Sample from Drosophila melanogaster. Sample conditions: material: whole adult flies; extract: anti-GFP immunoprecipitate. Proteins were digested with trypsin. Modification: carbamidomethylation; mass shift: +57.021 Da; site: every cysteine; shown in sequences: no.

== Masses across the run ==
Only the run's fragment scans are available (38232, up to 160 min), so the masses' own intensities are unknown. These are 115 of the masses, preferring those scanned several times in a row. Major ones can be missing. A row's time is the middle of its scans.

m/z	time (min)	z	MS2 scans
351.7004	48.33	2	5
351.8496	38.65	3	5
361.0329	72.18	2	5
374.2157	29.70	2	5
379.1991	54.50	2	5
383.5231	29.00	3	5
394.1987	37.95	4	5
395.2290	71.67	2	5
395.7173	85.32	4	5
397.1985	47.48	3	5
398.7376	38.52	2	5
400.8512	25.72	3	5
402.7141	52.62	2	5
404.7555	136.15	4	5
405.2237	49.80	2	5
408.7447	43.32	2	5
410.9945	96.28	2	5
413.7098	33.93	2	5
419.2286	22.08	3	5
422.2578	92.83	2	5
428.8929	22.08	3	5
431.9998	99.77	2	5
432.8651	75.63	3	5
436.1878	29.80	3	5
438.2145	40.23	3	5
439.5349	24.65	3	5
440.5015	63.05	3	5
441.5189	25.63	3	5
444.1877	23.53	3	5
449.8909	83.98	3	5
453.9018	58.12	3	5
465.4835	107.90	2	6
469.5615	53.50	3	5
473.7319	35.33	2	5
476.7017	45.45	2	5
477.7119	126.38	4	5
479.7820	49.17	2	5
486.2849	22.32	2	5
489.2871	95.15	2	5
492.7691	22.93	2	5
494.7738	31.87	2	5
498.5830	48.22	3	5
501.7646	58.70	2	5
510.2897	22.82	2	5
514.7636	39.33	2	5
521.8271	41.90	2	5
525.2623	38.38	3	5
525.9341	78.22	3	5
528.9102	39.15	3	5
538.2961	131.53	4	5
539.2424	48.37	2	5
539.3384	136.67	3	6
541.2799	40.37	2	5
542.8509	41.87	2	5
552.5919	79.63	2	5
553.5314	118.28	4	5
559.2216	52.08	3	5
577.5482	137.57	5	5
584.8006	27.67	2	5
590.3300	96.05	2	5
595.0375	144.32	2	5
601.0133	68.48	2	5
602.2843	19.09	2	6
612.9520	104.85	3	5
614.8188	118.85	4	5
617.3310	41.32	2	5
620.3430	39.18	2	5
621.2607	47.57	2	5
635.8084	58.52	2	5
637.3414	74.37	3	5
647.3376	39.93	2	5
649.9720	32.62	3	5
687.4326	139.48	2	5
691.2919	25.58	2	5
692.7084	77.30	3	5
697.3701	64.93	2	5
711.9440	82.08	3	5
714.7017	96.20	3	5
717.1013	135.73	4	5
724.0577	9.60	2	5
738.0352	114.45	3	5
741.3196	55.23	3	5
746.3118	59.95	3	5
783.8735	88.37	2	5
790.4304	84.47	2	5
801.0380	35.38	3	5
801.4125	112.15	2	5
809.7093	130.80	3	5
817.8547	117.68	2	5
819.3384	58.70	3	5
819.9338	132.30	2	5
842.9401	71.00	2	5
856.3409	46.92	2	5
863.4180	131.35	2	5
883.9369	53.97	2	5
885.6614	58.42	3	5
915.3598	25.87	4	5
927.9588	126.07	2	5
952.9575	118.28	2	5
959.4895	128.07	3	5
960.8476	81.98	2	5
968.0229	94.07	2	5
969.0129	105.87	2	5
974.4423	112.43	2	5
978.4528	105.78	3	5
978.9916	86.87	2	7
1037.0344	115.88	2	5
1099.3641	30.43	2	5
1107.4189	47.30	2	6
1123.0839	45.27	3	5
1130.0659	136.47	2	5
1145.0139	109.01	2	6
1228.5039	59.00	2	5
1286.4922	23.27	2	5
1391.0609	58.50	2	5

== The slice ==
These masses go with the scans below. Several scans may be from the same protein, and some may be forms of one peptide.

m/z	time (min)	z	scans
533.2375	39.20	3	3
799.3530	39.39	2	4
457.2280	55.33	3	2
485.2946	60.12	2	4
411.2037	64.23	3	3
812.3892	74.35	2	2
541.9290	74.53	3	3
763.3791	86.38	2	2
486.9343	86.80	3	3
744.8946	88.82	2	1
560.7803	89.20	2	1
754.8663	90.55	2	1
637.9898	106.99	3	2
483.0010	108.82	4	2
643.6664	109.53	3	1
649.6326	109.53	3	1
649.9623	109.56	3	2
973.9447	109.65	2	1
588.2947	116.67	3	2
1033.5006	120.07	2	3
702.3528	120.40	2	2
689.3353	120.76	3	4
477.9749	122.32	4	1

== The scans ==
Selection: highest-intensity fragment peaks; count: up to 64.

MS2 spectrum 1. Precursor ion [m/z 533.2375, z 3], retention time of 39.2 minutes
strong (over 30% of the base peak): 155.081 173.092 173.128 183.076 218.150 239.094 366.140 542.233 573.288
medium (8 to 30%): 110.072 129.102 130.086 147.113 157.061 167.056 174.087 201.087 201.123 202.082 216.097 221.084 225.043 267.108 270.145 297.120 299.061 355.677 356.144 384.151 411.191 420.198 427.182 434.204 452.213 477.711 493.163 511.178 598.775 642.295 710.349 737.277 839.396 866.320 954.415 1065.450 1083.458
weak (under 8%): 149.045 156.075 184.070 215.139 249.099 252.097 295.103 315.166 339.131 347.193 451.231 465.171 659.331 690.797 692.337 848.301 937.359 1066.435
ID: EANSIEDEHPEEAK (0.99)
Annotation: y5 (573.288), y9^2 (542.233), y2 (218.150), a2 (173.092), b2-H2O (183.076), b3-H2O (297.120), H immonium (110.072), y9 (1083.458), y1-H2O (129.102), y1 (147.113), y10^2 (598.775), b4-H2O (384.151), y8 (954.415), y11^2 (642.295), NS internal (202.082), y1-NH3 (130.086), y8^2 (477.711), y6 (710.349), b2 (201.087), NS-CO internal (174.087), y2-NH3 (201.123), PEE internal (356.144), PEEA internal (427.182), EDEH internal (511.178), EH internal (267.108), y7-H2O^2 (411.191), y7^2 (420.198), y6^2 (355.677), y9-H2O (1065.450), y7 (839.396), y9-NH3 (1066.435), y3 (347.193), NS-H2O internal (184.070), y6-H2O (692.337), y12-NH3^2 (690.797), NSI internal (315.166), EH-H2O internal (249.099)

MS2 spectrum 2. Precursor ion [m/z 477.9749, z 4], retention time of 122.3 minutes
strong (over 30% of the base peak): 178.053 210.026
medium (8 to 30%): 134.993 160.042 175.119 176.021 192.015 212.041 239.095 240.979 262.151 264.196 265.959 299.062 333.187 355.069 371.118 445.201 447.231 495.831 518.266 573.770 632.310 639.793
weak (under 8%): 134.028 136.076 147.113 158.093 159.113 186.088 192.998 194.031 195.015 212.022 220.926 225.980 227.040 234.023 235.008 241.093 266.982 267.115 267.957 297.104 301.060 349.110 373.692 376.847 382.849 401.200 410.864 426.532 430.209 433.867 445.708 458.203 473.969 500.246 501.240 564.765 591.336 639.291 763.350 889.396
ID: HRFEGFDKEMNANASR (0.99)
Annotation: y4 (447.231), y3 (333.187), y5 (518.266), b9^2 (573.770), y1 (175.119), b7^2 (445.201), y6 (632.310), b10^2+i (639.793), y2 (262.151), b7 (889.396), b10^2 (639.291), b9-H2O^2 (564.765), y1-NH3 (158.093), y7 (763.350), b9^3 (382.849), y5-NH3 (501.240), b8-H2O^2 (500.246), b10^3 (426.532)

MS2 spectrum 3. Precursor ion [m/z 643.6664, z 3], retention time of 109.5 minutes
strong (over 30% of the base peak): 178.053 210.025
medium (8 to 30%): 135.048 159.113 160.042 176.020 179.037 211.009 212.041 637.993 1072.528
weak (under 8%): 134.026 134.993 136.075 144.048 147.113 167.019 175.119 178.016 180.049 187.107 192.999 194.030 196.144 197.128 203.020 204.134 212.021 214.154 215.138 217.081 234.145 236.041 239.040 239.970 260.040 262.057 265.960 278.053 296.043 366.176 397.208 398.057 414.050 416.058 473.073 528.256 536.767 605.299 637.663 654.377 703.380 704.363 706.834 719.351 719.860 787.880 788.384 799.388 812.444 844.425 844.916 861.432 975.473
ID: QLLHVEHPNSDEILER (0.99)
Annotation: p-NH3^3 (637.993), y9 (1072.528), y9^2 (536.767), y7 (861.432), a2 (214.154), y8 (975.473), y13^2+i (788.384), p-H2O^3 (637.663), y13^2 (787.880), y14^2 (844.425), y1 (175.119), y12^2 (719.351), b6-NH3 (703.380), y10^2 (605.299), y9-NH3^2 (528.256)

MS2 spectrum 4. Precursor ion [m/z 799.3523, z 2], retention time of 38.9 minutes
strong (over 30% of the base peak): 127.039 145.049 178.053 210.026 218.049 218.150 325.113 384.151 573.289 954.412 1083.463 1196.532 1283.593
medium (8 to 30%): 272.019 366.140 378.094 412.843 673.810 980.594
Same neutral mass as scan 1, in a different charge state and at about the same time. Shared peaks include that scan's y2, y5, y8 and y9.
ID: EANSIEDEHPEEAK (0.90)
Annotation: y5 (573.289), y9 (1083.463), y8 (954.412), y10 (1196.532), y2 (218.150), b4-H2O (384.151), y11 (1283.593)

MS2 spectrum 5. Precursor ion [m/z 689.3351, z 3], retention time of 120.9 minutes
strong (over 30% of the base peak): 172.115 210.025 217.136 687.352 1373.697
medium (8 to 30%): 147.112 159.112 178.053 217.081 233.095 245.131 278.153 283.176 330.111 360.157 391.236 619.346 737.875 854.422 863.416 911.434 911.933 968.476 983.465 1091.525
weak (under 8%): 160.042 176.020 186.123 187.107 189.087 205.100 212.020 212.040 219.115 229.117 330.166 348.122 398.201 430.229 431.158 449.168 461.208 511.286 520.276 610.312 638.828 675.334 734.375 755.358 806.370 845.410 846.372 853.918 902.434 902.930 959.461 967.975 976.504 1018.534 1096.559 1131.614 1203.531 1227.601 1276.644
ID: MLDTMTPGKDIEDVEIMK (0.99)
Annotation: a2 (217.136), y12^2 (687.352), y12 (1373.697), y16^2+i (911.933), y2 (278.153), b2 (245.131), y16^2 (911.434), y13^2 (737.875), DT internal (217.081), y9 (1091.525), y1 (147.112), y7 (863.416), y15^2+i (854.422), DTM-H2O internal (330.111), PGK internal (283.176), y17^2+i (968.476), y5 (619.346), TM internal (233.095), b3 (360.157), y3 (391.236), y16-NH3^2 (902.930), y11 (1276.644), TM-CO internal (205.100), DTMT internal (449.168), y8 (976.504), LDT internal (330.166), y6 (734.375), y4 (520.276), DTM internal (348.122), y17^2 (967.975), y16-H2O^2 (902.434), y15^2 (853.918), b4 (461.208), LD internal (229.117), DT-CO internal (189.087), GK internal (186.123), y11^2 (638.828), PGKDI internal (511.286), y7-H2O (845.410), y10^2 (610.312), PGKD internal (398.201)

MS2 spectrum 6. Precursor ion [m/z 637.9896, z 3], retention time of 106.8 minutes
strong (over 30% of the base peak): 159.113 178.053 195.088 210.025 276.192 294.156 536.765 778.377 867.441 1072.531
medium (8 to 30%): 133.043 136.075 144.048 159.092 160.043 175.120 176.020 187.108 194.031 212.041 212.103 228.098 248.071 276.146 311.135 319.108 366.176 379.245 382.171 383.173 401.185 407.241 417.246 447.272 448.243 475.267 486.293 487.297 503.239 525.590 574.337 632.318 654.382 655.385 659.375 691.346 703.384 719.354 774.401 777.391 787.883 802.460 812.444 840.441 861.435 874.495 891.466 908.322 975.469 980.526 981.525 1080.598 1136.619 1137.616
Against scan 3, this peptide measures about 17.03 Da lighter. Recurring here: scan 3's y1, y7, y8, y9, y9^2, y12^2 and y13^2.
ID: (pyro)-QLLHVEHPNSDEILER (0.99)
Annotation: y9^2 (536.765), y9 (1072.531), b6 (703.384), y7 (861.435), b4 (475.267), y8 (975.469), b7 (840.441), y1 (175.120), a4 (447.272), b5 (574.337), y6 (774.401), y5 (659.375), y3 (417.246), a7 (812.444), y13^2 (787.883), y12^2 (719.354), y13^3 (525.590), HVE internal (366.176), p-NH3^3 (632.318), HVEH internal (503.239)
Probable co-eluting peptide: HGVIPLSTYMR (2+), giving b2 (195.088), b3 (294.156), b4 (407.241), y7 (867.441), y8 (980.526), y10 (1136.619)

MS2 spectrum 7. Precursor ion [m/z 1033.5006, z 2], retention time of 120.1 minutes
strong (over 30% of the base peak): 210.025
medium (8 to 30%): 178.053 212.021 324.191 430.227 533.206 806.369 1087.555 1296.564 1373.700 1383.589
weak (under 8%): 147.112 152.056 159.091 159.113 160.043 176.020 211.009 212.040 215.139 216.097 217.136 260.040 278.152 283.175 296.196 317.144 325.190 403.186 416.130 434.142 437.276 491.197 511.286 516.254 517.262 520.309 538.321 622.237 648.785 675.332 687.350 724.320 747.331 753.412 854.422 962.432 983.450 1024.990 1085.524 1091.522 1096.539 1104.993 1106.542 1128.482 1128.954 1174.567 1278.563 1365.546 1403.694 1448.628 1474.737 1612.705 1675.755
The same neutral mass as scan 5, in a different charge state. Shared peaks include that scan's y1, y2, y9, y12 and y12^2.
ID: MLDTMTPGKDIEDVEIMK (0.90)
Annotation: y12 (1373.700), a2 (217.136), y2 (278.152), y1 (147.112), y12^2 (687.350), y9 (1091.522), b15 (1675.755), y13 (1474.737), b13^2 (724.320)

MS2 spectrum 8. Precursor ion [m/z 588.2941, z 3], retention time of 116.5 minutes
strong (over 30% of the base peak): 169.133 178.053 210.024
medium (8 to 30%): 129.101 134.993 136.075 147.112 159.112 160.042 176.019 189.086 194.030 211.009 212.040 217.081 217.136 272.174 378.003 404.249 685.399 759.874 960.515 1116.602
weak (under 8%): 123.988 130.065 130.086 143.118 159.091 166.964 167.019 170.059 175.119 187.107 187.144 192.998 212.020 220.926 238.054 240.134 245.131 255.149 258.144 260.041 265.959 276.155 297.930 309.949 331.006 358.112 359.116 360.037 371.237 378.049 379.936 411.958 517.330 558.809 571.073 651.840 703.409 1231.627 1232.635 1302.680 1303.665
ID: LMSEADGVEQWIKEK (0.99)
Annotation: a2 (217.136), y1-H2O (129.101), y7 (960.515), y3 (404.249), y13^2 (759.874), y5-H2O (685.399), y1 (147.112), y9 (1116.602), b2 (245.131), y1-NH3 (130.086), W immonium (159.091), y2-H2O (258.144), y10+i (1232.635), y5 (703.409), y10 (1231.627), y9^2 (558.809), y4 (517.330), y11 (1302.680), y11^2 (651.840), y2 (276.155)

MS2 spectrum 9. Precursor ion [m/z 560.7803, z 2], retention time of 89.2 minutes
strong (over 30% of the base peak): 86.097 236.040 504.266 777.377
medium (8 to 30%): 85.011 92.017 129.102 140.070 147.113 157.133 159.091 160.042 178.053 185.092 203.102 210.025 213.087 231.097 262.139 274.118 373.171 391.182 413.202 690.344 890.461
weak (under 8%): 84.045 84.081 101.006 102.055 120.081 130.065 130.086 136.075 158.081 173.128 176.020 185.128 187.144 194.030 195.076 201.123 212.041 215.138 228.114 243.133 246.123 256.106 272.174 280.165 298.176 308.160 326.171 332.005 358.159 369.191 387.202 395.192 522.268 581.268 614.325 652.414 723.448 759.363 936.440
ID: ETISWIEDK (0.99)
Annotation: L/I immonium (86.097), y6 (777.377), y4 (504.266), y2 (262.139), y3-H2O (373.171), y5 (690.344), y3 (391.182), b2-H2O (213.087), SW internal (274.118), y7 (890.461), y1-H2O (129.102), W immonium (159.091), a2 (203.102), b2 (231.097), y1 (147.113), b4-H2O (413.202), IS internal (201.123), K-NH3 immonium (84.081), ISW internal (387.202), a1 (102.055), TI-CO internal (187.144), SW-CO internal (246.123), b3-H2O (326.171), IS-CO internal (173.128), y1-NH3 (130.086), E-H2O immonium (84.045), y6-H2O (759.363), ISW-H2O internal (369.191), SW-H2O internal (256.106), IE internal (243.133), TI internal (215.138), IED internal (358.159)

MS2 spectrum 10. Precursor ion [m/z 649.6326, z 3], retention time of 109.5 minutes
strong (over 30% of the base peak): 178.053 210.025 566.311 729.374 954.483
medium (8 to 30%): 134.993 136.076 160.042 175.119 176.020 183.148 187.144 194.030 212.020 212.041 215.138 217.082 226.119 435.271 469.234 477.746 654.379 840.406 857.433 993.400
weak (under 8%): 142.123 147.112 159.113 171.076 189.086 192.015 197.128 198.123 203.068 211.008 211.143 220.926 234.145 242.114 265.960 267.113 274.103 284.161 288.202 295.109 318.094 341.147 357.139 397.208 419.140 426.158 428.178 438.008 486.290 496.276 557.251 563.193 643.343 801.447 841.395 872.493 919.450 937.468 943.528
ID: LTSEGSTSDDPQYMFLR (0.99)
Annotation: y5 (729.374), y4 (566.311), y7 (954.483), PQ internal (226.119), y7^2 (477.746), Y immonium (136.076), y3 (435.271), y6 (857.433), y1 (175.119), y6-NH3 (840.406), a2 (187.144), y7-NH3^2 (469.234), b10 (993.400), b2 (215.138), SE internal (217.082), TS internal (189.086), b2-H2O (197.128), y2 (288.202), TS-H2O internal (171.076), YM internal (295.109), PQ-CO internal (198.123), b3-H2O (284.161), YM-CO internal (267.113), SEG internal (274.103), SD internal (203.068), b6-H2O (557.251), DPQ internal (341.147), SDD internal (318.094), TSDD internal (419.140)

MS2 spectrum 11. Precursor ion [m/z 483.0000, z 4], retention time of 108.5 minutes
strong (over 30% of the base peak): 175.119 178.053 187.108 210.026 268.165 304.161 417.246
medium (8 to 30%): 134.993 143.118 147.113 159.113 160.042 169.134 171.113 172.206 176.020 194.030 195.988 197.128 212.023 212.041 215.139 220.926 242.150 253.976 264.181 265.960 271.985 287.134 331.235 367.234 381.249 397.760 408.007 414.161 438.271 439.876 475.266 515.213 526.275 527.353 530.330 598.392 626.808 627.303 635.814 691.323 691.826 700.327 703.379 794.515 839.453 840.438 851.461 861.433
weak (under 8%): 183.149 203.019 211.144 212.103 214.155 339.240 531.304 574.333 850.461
Compared with scan 6, this peptide measures about 17.02 Da heavier. The peaks in common include that scan's y1, y3 and y7.
ID: QLLHVEHPNSDEILER (0.90)
Annotation: y3 (417.246), y1 (175.119), y2 (304.161), b11-NH3^2 (627.303), b12-NH3^2 (691.826), y4 (530.330), b11-H2O^2 (626.808), b6-NH3 (703.379), PNSD internal (414.161), b7-NH3 (840.438), b4-NH3 (475.266), b11^2 (635.814), b9-NH3^2 (526.275), b2 (242.150), y7 (861.433), b7-H2O (839.453), b12-H2O^2 (691.323), y2-NH3 (287.134), b12^2 (700.327), b5-NH3 (574.333), a2 (214.155)

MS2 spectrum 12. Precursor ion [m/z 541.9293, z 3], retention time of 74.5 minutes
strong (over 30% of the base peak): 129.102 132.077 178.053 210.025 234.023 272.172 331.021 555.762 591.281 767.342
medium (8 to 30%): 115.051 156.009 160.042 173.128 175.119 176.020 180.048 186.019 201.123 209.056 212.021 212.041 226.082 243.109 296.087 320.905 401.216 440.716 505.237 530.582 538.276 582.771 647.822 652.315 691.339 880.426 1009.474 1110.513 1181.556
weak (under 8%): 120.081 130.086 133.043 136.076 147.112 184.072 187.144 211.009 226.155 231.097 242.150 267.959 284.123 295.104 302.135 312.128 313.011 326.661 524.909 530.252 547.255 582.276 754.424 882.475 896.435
ID: NQSLATEIDNHEPR (0.99)
Annotation: y2 (272.172), y10^2 (591.281), y9^2 (555.762), y6 (767.342), b2 (243.109), b2-NH3 (226.082), y7 (880.426), y5 (652.315), y12^2 (691.339), y7^2 (440.716), y9 (1110.513), y8 (1009.474), y8^2 (505.237), y10 (1181.556), y11^2 (647.822), y1 (175.119), y10-NH3^2 (582.771), y3 (401.216), y4 (538.276), b3-H2O (312.128), y10-H2O^2 (582.276), y5^2 (326.661), ATE-H2O internal (284.123), ATE internal (302.135), y9-NH3^2 (547.255)

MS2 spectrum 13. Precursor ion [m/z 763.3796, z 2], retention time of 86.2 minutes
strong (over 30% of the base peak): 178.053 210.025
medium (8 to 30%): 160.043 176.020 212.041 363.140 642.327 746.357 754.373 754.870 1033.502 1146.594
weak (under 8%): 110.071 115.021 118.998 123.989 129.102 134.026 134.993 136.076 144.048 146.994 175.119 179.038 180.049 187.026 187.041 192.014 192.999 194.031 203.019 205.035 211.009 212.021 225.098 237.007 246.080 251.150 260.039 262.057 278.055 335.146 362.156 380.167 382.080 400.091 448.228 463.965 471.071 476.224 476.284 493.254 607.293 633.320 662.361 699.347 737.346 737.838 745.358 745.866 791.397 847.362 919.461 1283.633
ID: QNHLNQEWSTLR (0.99)
Annotation: p-NH3^2 (754.870), y8 (1033.502), p-H2O^2 (754.373), y9 (1146.594), b3-NH3 (363.140), y10^2 (642.327), H immonium (110.071), b3-H2O (362.156), b3 (380.167), y1 (175.119), y7 (919.461), y5 (662.361), y6 (791.397), b7-NH3 (847.362), y4 (476.284), b4-NH3 (476.224), b2-H2O (225.098), b4 (493.254), y11^2 (699.347), b5 (607.293), y10-H2O^2 (633.320)

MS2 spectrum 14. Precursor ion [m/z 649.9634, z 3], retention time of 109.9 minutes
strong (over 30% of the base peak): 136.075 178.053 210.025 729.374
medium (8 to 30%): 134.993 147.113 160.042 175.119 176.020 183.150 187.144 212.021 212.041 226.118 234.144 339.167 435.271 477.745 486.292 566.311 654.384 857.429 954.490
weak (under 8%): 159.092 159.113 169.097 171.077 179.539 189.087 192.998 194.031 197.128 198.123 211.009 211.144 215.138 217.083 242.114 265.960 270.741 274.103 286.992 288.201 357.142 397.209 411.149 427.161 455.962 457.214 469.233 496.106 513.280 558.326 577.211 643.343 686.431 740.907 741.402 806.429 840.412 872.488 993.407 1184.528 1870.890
ID: LTSEGSTSDDPQYMFLR picked at isotope +1 (0.99)
Annotation: y5 (729.374), Y immonium (136.075), y7 (954.490), y4 (566.311), y1 (175.119), y7^2 (477.745), y6 (857.429), y3 (435.271), a2 (187.144), b10 (993.407), y6-NH3 (840.412), y7-NH3^2 (469.233), b2 (215.138), SEG internal (274.103), y9 (1184.528), b2-H2O (197.128), y2 (288.201)

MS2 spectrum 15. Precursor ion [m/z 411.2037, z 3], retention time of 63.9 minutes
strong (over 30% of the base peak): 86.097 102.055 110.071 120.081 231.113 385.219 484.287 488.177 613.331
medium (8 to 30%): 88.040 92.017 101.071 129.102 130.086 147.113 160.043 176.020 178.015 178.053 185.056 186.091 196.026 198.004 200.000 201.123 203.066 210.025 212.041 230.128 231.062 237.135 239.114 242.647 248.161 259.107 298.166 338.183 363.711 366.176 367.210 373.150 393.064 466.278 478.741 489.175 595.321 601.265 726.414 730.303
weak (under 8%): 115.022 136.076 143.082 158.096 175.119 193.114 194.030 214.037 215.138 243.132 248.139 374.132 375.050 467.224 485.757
ID: QFDDLEVHTK (0.99)
Annotation: L/I immonium (86.097), F immonium (120.081), b4-H2O (488.177), y5 (613.331), y4 (484.287), y3 (385.219), E immonium (102.055), H immonium (110.071), y2 (248.161), y5-H2O (595.321), VH internal (237.135), y1-H2O (129.102), DD internal (231.062), y1 (147.113), b2-NH3 (259.107), HT internal (239.114), b5-H2O (601.265), y3-H2O (367.210), y6^2 (363.711), D immonium (88.040), b3-H2O (373.150), a1 (101.071), EVH internal (366.176), y4-H2O (466.278), DD-CO internal (203.066), y6 (726.414), y5-H2O^2 (298.166), y4^2 (242.647), y1-NH3 (130.086), y8^2 (478.741), b6-H2O (730.303), VHT internal (338.183), b3-NH3 (374.132), y3^2 (193.114), LE internal (243.132), EVHT internal (467.224), LE-CO internal (215.138), a2 (248.139)

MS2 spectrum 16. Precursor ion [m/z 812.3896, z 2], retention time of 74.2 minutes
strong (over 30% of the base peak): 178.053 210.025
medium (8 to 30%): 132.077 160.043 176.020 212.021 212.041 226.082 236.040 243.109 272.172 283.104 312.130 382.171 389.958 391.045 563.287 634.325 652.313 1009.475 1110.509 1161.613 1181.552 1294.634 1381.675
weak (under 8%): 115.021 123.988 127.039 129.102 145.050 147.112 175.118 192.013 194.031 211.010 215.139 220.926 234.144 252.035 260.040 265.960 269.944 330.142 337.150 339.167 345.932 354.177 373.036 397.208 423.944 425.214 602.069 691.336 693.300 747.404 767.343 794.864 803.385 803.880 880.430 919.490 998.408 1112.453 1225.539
Same neutral mass as scan 12, in a different charge state and at about the same time. Recurring here: that scan's y2, y5, y6, y7, y8, y9, y10 and y12^2.
ID: NQSLATEIDNHEPR (0.99)
Annotation: b2 (243.109), y10 (1181.552), y12 (1381.675), y9 (1110.509), y2 (272.172), b2-NH3 (226.082), y5 (652.313), b3-H2O (312.130), y11 (1294.634), y8 (1009.475), b3 (330.142), y6 (767.343), p-NH3^2 (803.880), b4-H2O (425.214), p-H2O^2 (803.385), y7 (880.430), y12^2 (691.336), y1 (175.118)

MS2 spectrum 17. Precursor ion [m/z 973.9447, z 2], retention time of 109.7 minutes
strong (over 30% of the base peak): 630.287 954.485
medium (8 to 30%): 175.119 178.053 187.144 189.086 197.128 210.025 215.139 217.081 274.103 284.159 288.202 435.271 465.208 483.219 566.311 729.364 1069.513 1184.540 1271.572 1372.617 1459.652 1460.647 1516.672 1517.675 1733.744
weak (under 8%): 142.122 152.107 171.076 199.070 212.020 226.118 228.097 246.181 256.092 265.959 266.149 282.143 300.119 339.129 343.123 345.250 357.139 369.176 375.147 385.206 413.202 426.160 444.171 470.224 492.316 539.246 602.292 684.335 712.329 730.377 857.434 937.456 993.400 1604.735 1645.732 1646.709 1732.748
Same neutral mass as scan 10, at another charge and at about the same time. Recurring here: that scan's b2, b10, y1, y2, y3, y4, y6 and y7.
ID: LTSEGSTSDDPQYMFLR (0.99)
Annotation: y7 (954.485), y10 (1271.572), y13+i (1517.675), y13 (1516.672), y11 (1372.617), y3 (435.271), y8 (1069.513), y4 (566.311), y9 (1184.540), y1 (175.119), y12+i (1460.647), b3-H2O (284.159), y12 (1459.652), b2 (215.139), a2 (187.144), b2-H2O (197.128), y2 (288.202), SE internal (217.081), SEG internal (274.103), y15+i (1733.744), TS internal (189.086), y15 (1732.748), TS-H2O internal (171.076), b4-H2O (413.202), SEG-H2O internal (256.092), y6 (857.434), TSEG internal (375.147), PQ internal (226.118), y7-NH3 (937.456), b5-H2O (470.224), SE-H2O internal (199.070), b10 (993.400)

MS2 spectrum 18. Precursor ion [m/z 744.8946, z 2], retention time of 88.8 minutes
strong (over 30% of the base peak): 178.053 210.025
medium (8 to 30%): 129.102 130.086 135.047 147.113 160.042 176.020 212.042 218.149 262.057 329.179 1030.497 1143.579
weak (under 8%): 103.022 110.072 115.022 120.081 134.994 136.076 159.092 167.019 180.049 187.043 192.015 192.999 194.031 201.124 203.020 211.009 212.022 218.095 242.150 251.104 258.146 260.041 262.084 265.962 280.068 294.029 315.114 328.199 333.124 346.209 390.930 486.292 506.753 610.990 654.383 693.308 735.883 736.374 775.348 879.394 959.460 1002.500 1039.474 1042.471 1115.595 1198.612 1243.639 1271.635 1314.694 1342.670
ID: LSGMDRDLAAIQAK (0.99)
Annotation: b10 (1030.497), y1-H2O (129.102), b11 (1143.579), y1 (147.113), y2 (218.149), y1-NH3 (130.086), y3-NH3 (329.179), b12 (1271.635), b13 (1342.670), p-NH3^2 (736.374), y3-H2O (328.199), y3 (346.209), b7 (775.348), a10 (1002.500), b2 (201.124), b3 (258.146), p-H2O^2 (735.883), b9 (959.460), b10-H2O^2 (506.753), a12 (1243.639)

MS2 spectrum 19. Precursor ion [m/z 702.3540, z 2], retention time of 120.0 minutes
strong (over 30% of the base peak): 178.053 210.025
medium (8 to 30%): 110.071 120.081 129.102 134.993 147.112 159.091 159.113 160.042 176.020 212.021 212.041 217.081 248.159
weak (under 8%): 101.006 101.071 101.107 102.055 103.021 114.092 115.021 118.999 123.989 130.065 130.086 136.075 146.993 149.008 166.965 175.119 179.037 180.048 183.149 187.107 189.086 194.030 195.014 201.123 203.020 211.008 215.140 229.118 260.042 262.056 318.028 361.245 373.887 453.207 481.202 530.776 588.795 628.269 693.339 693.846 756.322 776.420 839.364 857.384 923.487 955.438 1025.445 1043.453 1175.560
ID: DLDHFQTWLTK (0.99)
Annotation: y1-H2O (129.102), y1 (147.112), H immonium (110.071), y2 (248.159), W immonium (159.091), F immonium (120.081), a2 (201.123), y1-NH3 (130.086), b7 (857.384), b8 (1043.453), y3 (361.245), b7-H2O (839.364), b4 (481.202), y8^2 (530.776), y7 (923.487), a4 (453.207), y6 (776.420), b8-H2O (1025.445), Q immonium (101.071), y9 (1175.560), b5 (628.269), b6 (756.322), K immonium (101.107), p-NH3^2 (693.846), p-H2O^2 (693.339), b2 (229.118)

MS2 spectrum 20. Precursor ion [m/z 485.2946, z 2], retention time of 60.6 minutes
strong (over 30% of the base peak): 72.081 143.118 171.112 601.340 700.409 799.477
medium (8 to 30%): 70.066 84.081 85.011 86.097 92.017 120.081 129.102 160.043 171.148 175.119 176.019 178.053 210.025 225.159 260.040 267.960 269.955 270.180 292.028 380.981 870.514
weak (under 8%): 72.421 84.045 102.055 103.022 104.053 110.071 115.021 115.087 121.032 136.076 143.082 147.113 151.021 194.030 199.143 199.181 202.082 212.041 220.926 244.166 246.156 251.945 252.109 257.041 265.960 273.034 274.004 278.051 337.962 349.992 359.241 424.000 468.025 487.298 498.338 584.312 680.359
ID: VAVVNQLAR (0.99)
Annotation: V immonium (72.081), b2 (171.112), y6 (700.409), y5 (601.340), a2 (143.118), y7 (799.477), L/I immonium (86.097), y1 (175.119), b3 (270.180), y8 (870.514), VV-CO internal (171.148), VV internal (199.143), y3 (359.241), y4 (487.298), y2 (246.156), Q-NH3 immonium (84.045), y5-NH3 (584.312)

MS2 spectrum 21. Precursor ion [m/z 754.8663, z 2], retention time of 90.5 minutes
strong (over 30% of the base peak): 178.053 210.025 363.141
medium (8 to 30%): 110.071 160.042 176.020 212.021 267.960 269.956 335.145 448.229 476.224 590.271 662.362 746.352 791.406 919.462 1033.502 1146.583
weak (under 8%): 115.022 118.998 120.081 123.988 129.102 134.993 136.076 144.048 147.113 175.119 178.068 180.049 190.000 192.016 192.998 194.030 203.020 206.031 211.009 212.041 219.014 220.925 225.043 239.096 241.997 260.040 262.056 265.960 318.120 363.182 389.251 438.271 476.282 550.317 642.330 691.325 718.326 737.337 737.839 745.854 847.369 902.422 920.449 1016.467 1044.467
Relative to scan 13, the neutral mass is about 17.03 Da lighter. The peaks in common include that scan's y1, y4, y5, y6, y7, y8, y9 and y10^2. Moved by the same mass: scan 13's b3 to 363.141, b4 to 476.224, b5 to 590.271.
ID: (pyro)-QNHLNQEWSTLR (0.99)
Annotation: b3 (363.141), y8 (1033.502), p-NH3^2 (746.352), y9 (1146.583), a3 (335.145), y7 (919.462), H immonium (110.071), a4 (448.229), b4 (476.224), y6 (791.406), y5 (662.362), b5 (590.271), y1 (175.119), y10^2 (642.330), b7 (847.369), y4 (476.282), b6 (718.326), y3 (389.251), p-H2O^2 (745.854)

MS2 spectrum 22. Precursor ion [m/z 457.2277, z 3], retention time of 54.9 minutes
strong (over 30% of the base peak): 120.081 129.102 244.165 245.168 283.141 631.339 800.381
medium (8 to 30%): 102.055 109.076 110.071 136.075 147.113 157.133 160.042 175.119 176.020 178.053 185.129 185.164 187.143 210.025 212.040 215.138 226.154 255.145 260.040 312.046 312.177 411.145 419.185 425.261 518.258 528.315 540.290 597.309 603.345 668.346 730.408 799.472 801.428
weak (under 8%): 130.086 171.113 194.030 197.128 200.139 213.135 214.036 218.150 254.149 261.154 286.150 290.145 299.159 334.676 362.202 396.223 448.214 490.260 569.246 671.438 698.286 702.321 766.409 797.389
ID: DSKLEEAGDLHR (0.90)
Annotation: y1 (175.119), y5 (597.309), E immonium (102.055), y3 (425.261), y2 (312.177), y4 (540.290), H immonium (110.071), y6 (668.346), y5^2 (299.159), y3^2 (213.135), y7 (797.389), y6^2 (334.676)

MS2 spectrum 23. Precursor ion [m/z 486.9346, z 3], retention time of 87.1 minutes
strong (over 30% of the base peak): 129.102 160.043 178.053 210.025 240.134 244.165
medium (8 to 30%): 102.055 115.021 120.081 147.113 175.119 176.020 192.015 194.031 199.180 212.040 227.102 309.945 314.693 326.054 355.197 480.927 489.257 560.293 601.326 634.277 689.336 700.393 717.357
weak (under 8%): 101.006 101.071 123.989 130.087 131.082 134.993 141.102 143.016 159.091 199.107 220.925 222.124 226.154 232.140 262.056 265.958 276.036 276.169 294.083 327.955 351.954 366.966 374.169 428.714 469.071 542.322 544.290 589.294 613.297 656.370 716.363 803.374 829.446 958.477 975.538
ID: EKPEFKDVIEPK (0.99)
Annotation: y1-H2O (129.102), y2 (244.165), b2-H2O (240.134), y10^2 (601.326), F immonium (120.081), y6 (700.393), p-H2O^3 (480.927), y1 (147.113), a1 (102.055), b3 (355.197), y2-H2O (226.154), b5-H2O (613.297), y9-NH3^2 (544.290), y1-NH3 (130.087), PEF internal (374.169), y11-H2O^2 (656.370), PEFKDV internal (716.363), b7-H2O^2 (428.714)

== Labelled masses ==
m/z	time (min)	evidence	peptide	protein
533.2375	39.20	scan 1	EANSIEDEHPEEAK	beta-Spec
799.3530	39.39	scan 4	EANSIEDEHPEEAK	beta-Spec
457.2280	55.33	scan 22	DSKLEEAGDLHR	beta-Spec
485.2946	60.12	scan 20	VAVVNQLAR	beta-Spec
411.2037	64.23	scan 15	QFDDLEVHTK	beta-Spec
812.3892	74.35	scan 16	NQSLATEIDNHEPR	beta-Spec
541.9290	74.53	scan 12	NQSLATEIDNHEPR	beta-Spec
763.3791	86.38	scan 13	QNHLNQEWSTLR	beta-Spec
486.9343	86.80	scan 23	EKPEFKDVIEPK	beta-Spec
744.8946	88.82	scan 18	LSGMDRDLAAIQAK	beta-Spec
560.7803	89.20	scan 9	ETISWIEDK	beta-Spec
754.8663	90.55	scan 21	(pyro)-QNHLNQEWSTLR	beta-Spec
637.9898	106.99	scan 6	(pyro)-QLLHVEHPNSDEILER	beta-Spec
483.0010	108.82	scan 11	QLLHVEHPNSDEILER	beta-Spec
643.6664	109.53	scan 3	QLLHVEHPNSDEILER	beta-Spec
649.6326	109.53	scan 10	LTSEGSTSDDPQYMFLR	beta-Spec
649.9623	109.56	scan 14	LTSEGSTSDDPQYMFLR picked at isotope +1	beta-Spec
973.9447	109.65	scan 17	LTSEGSTSDDPQYMFLR	beta-Spec
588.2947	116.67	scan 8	LMSEADGVEQWIKEK	beta-Spec
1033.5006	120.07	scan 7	MLDTMTPGKDIEDVEIMK	beta-Spec
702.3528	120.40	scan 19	DLDHFQTWLTK	beta-Spec
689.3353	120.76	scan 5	MLDTMTPGKDIEDVEIMK	beta-Spec
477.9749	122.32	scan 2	HRFEGFDKEMNANASR	beta-Spec

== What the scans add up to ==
- Scans 1, 2, 3, 4, 5, 6, 7, 8, 9, 10, 11, 12, 13, 14, 15, 16, 17, 18, 19, 20, 21, 22 and 23: 15 peptides of Spectrin beta chain (beta-Spec, Q00963). These scans cover residues 851-865, 868-938, 963-971, 995-1008, 1015-1028, 1052-1063, 1067-1077, 1125-1141, 1343-1354, 1361-1370 and 1529-1542 of its 2291 residues.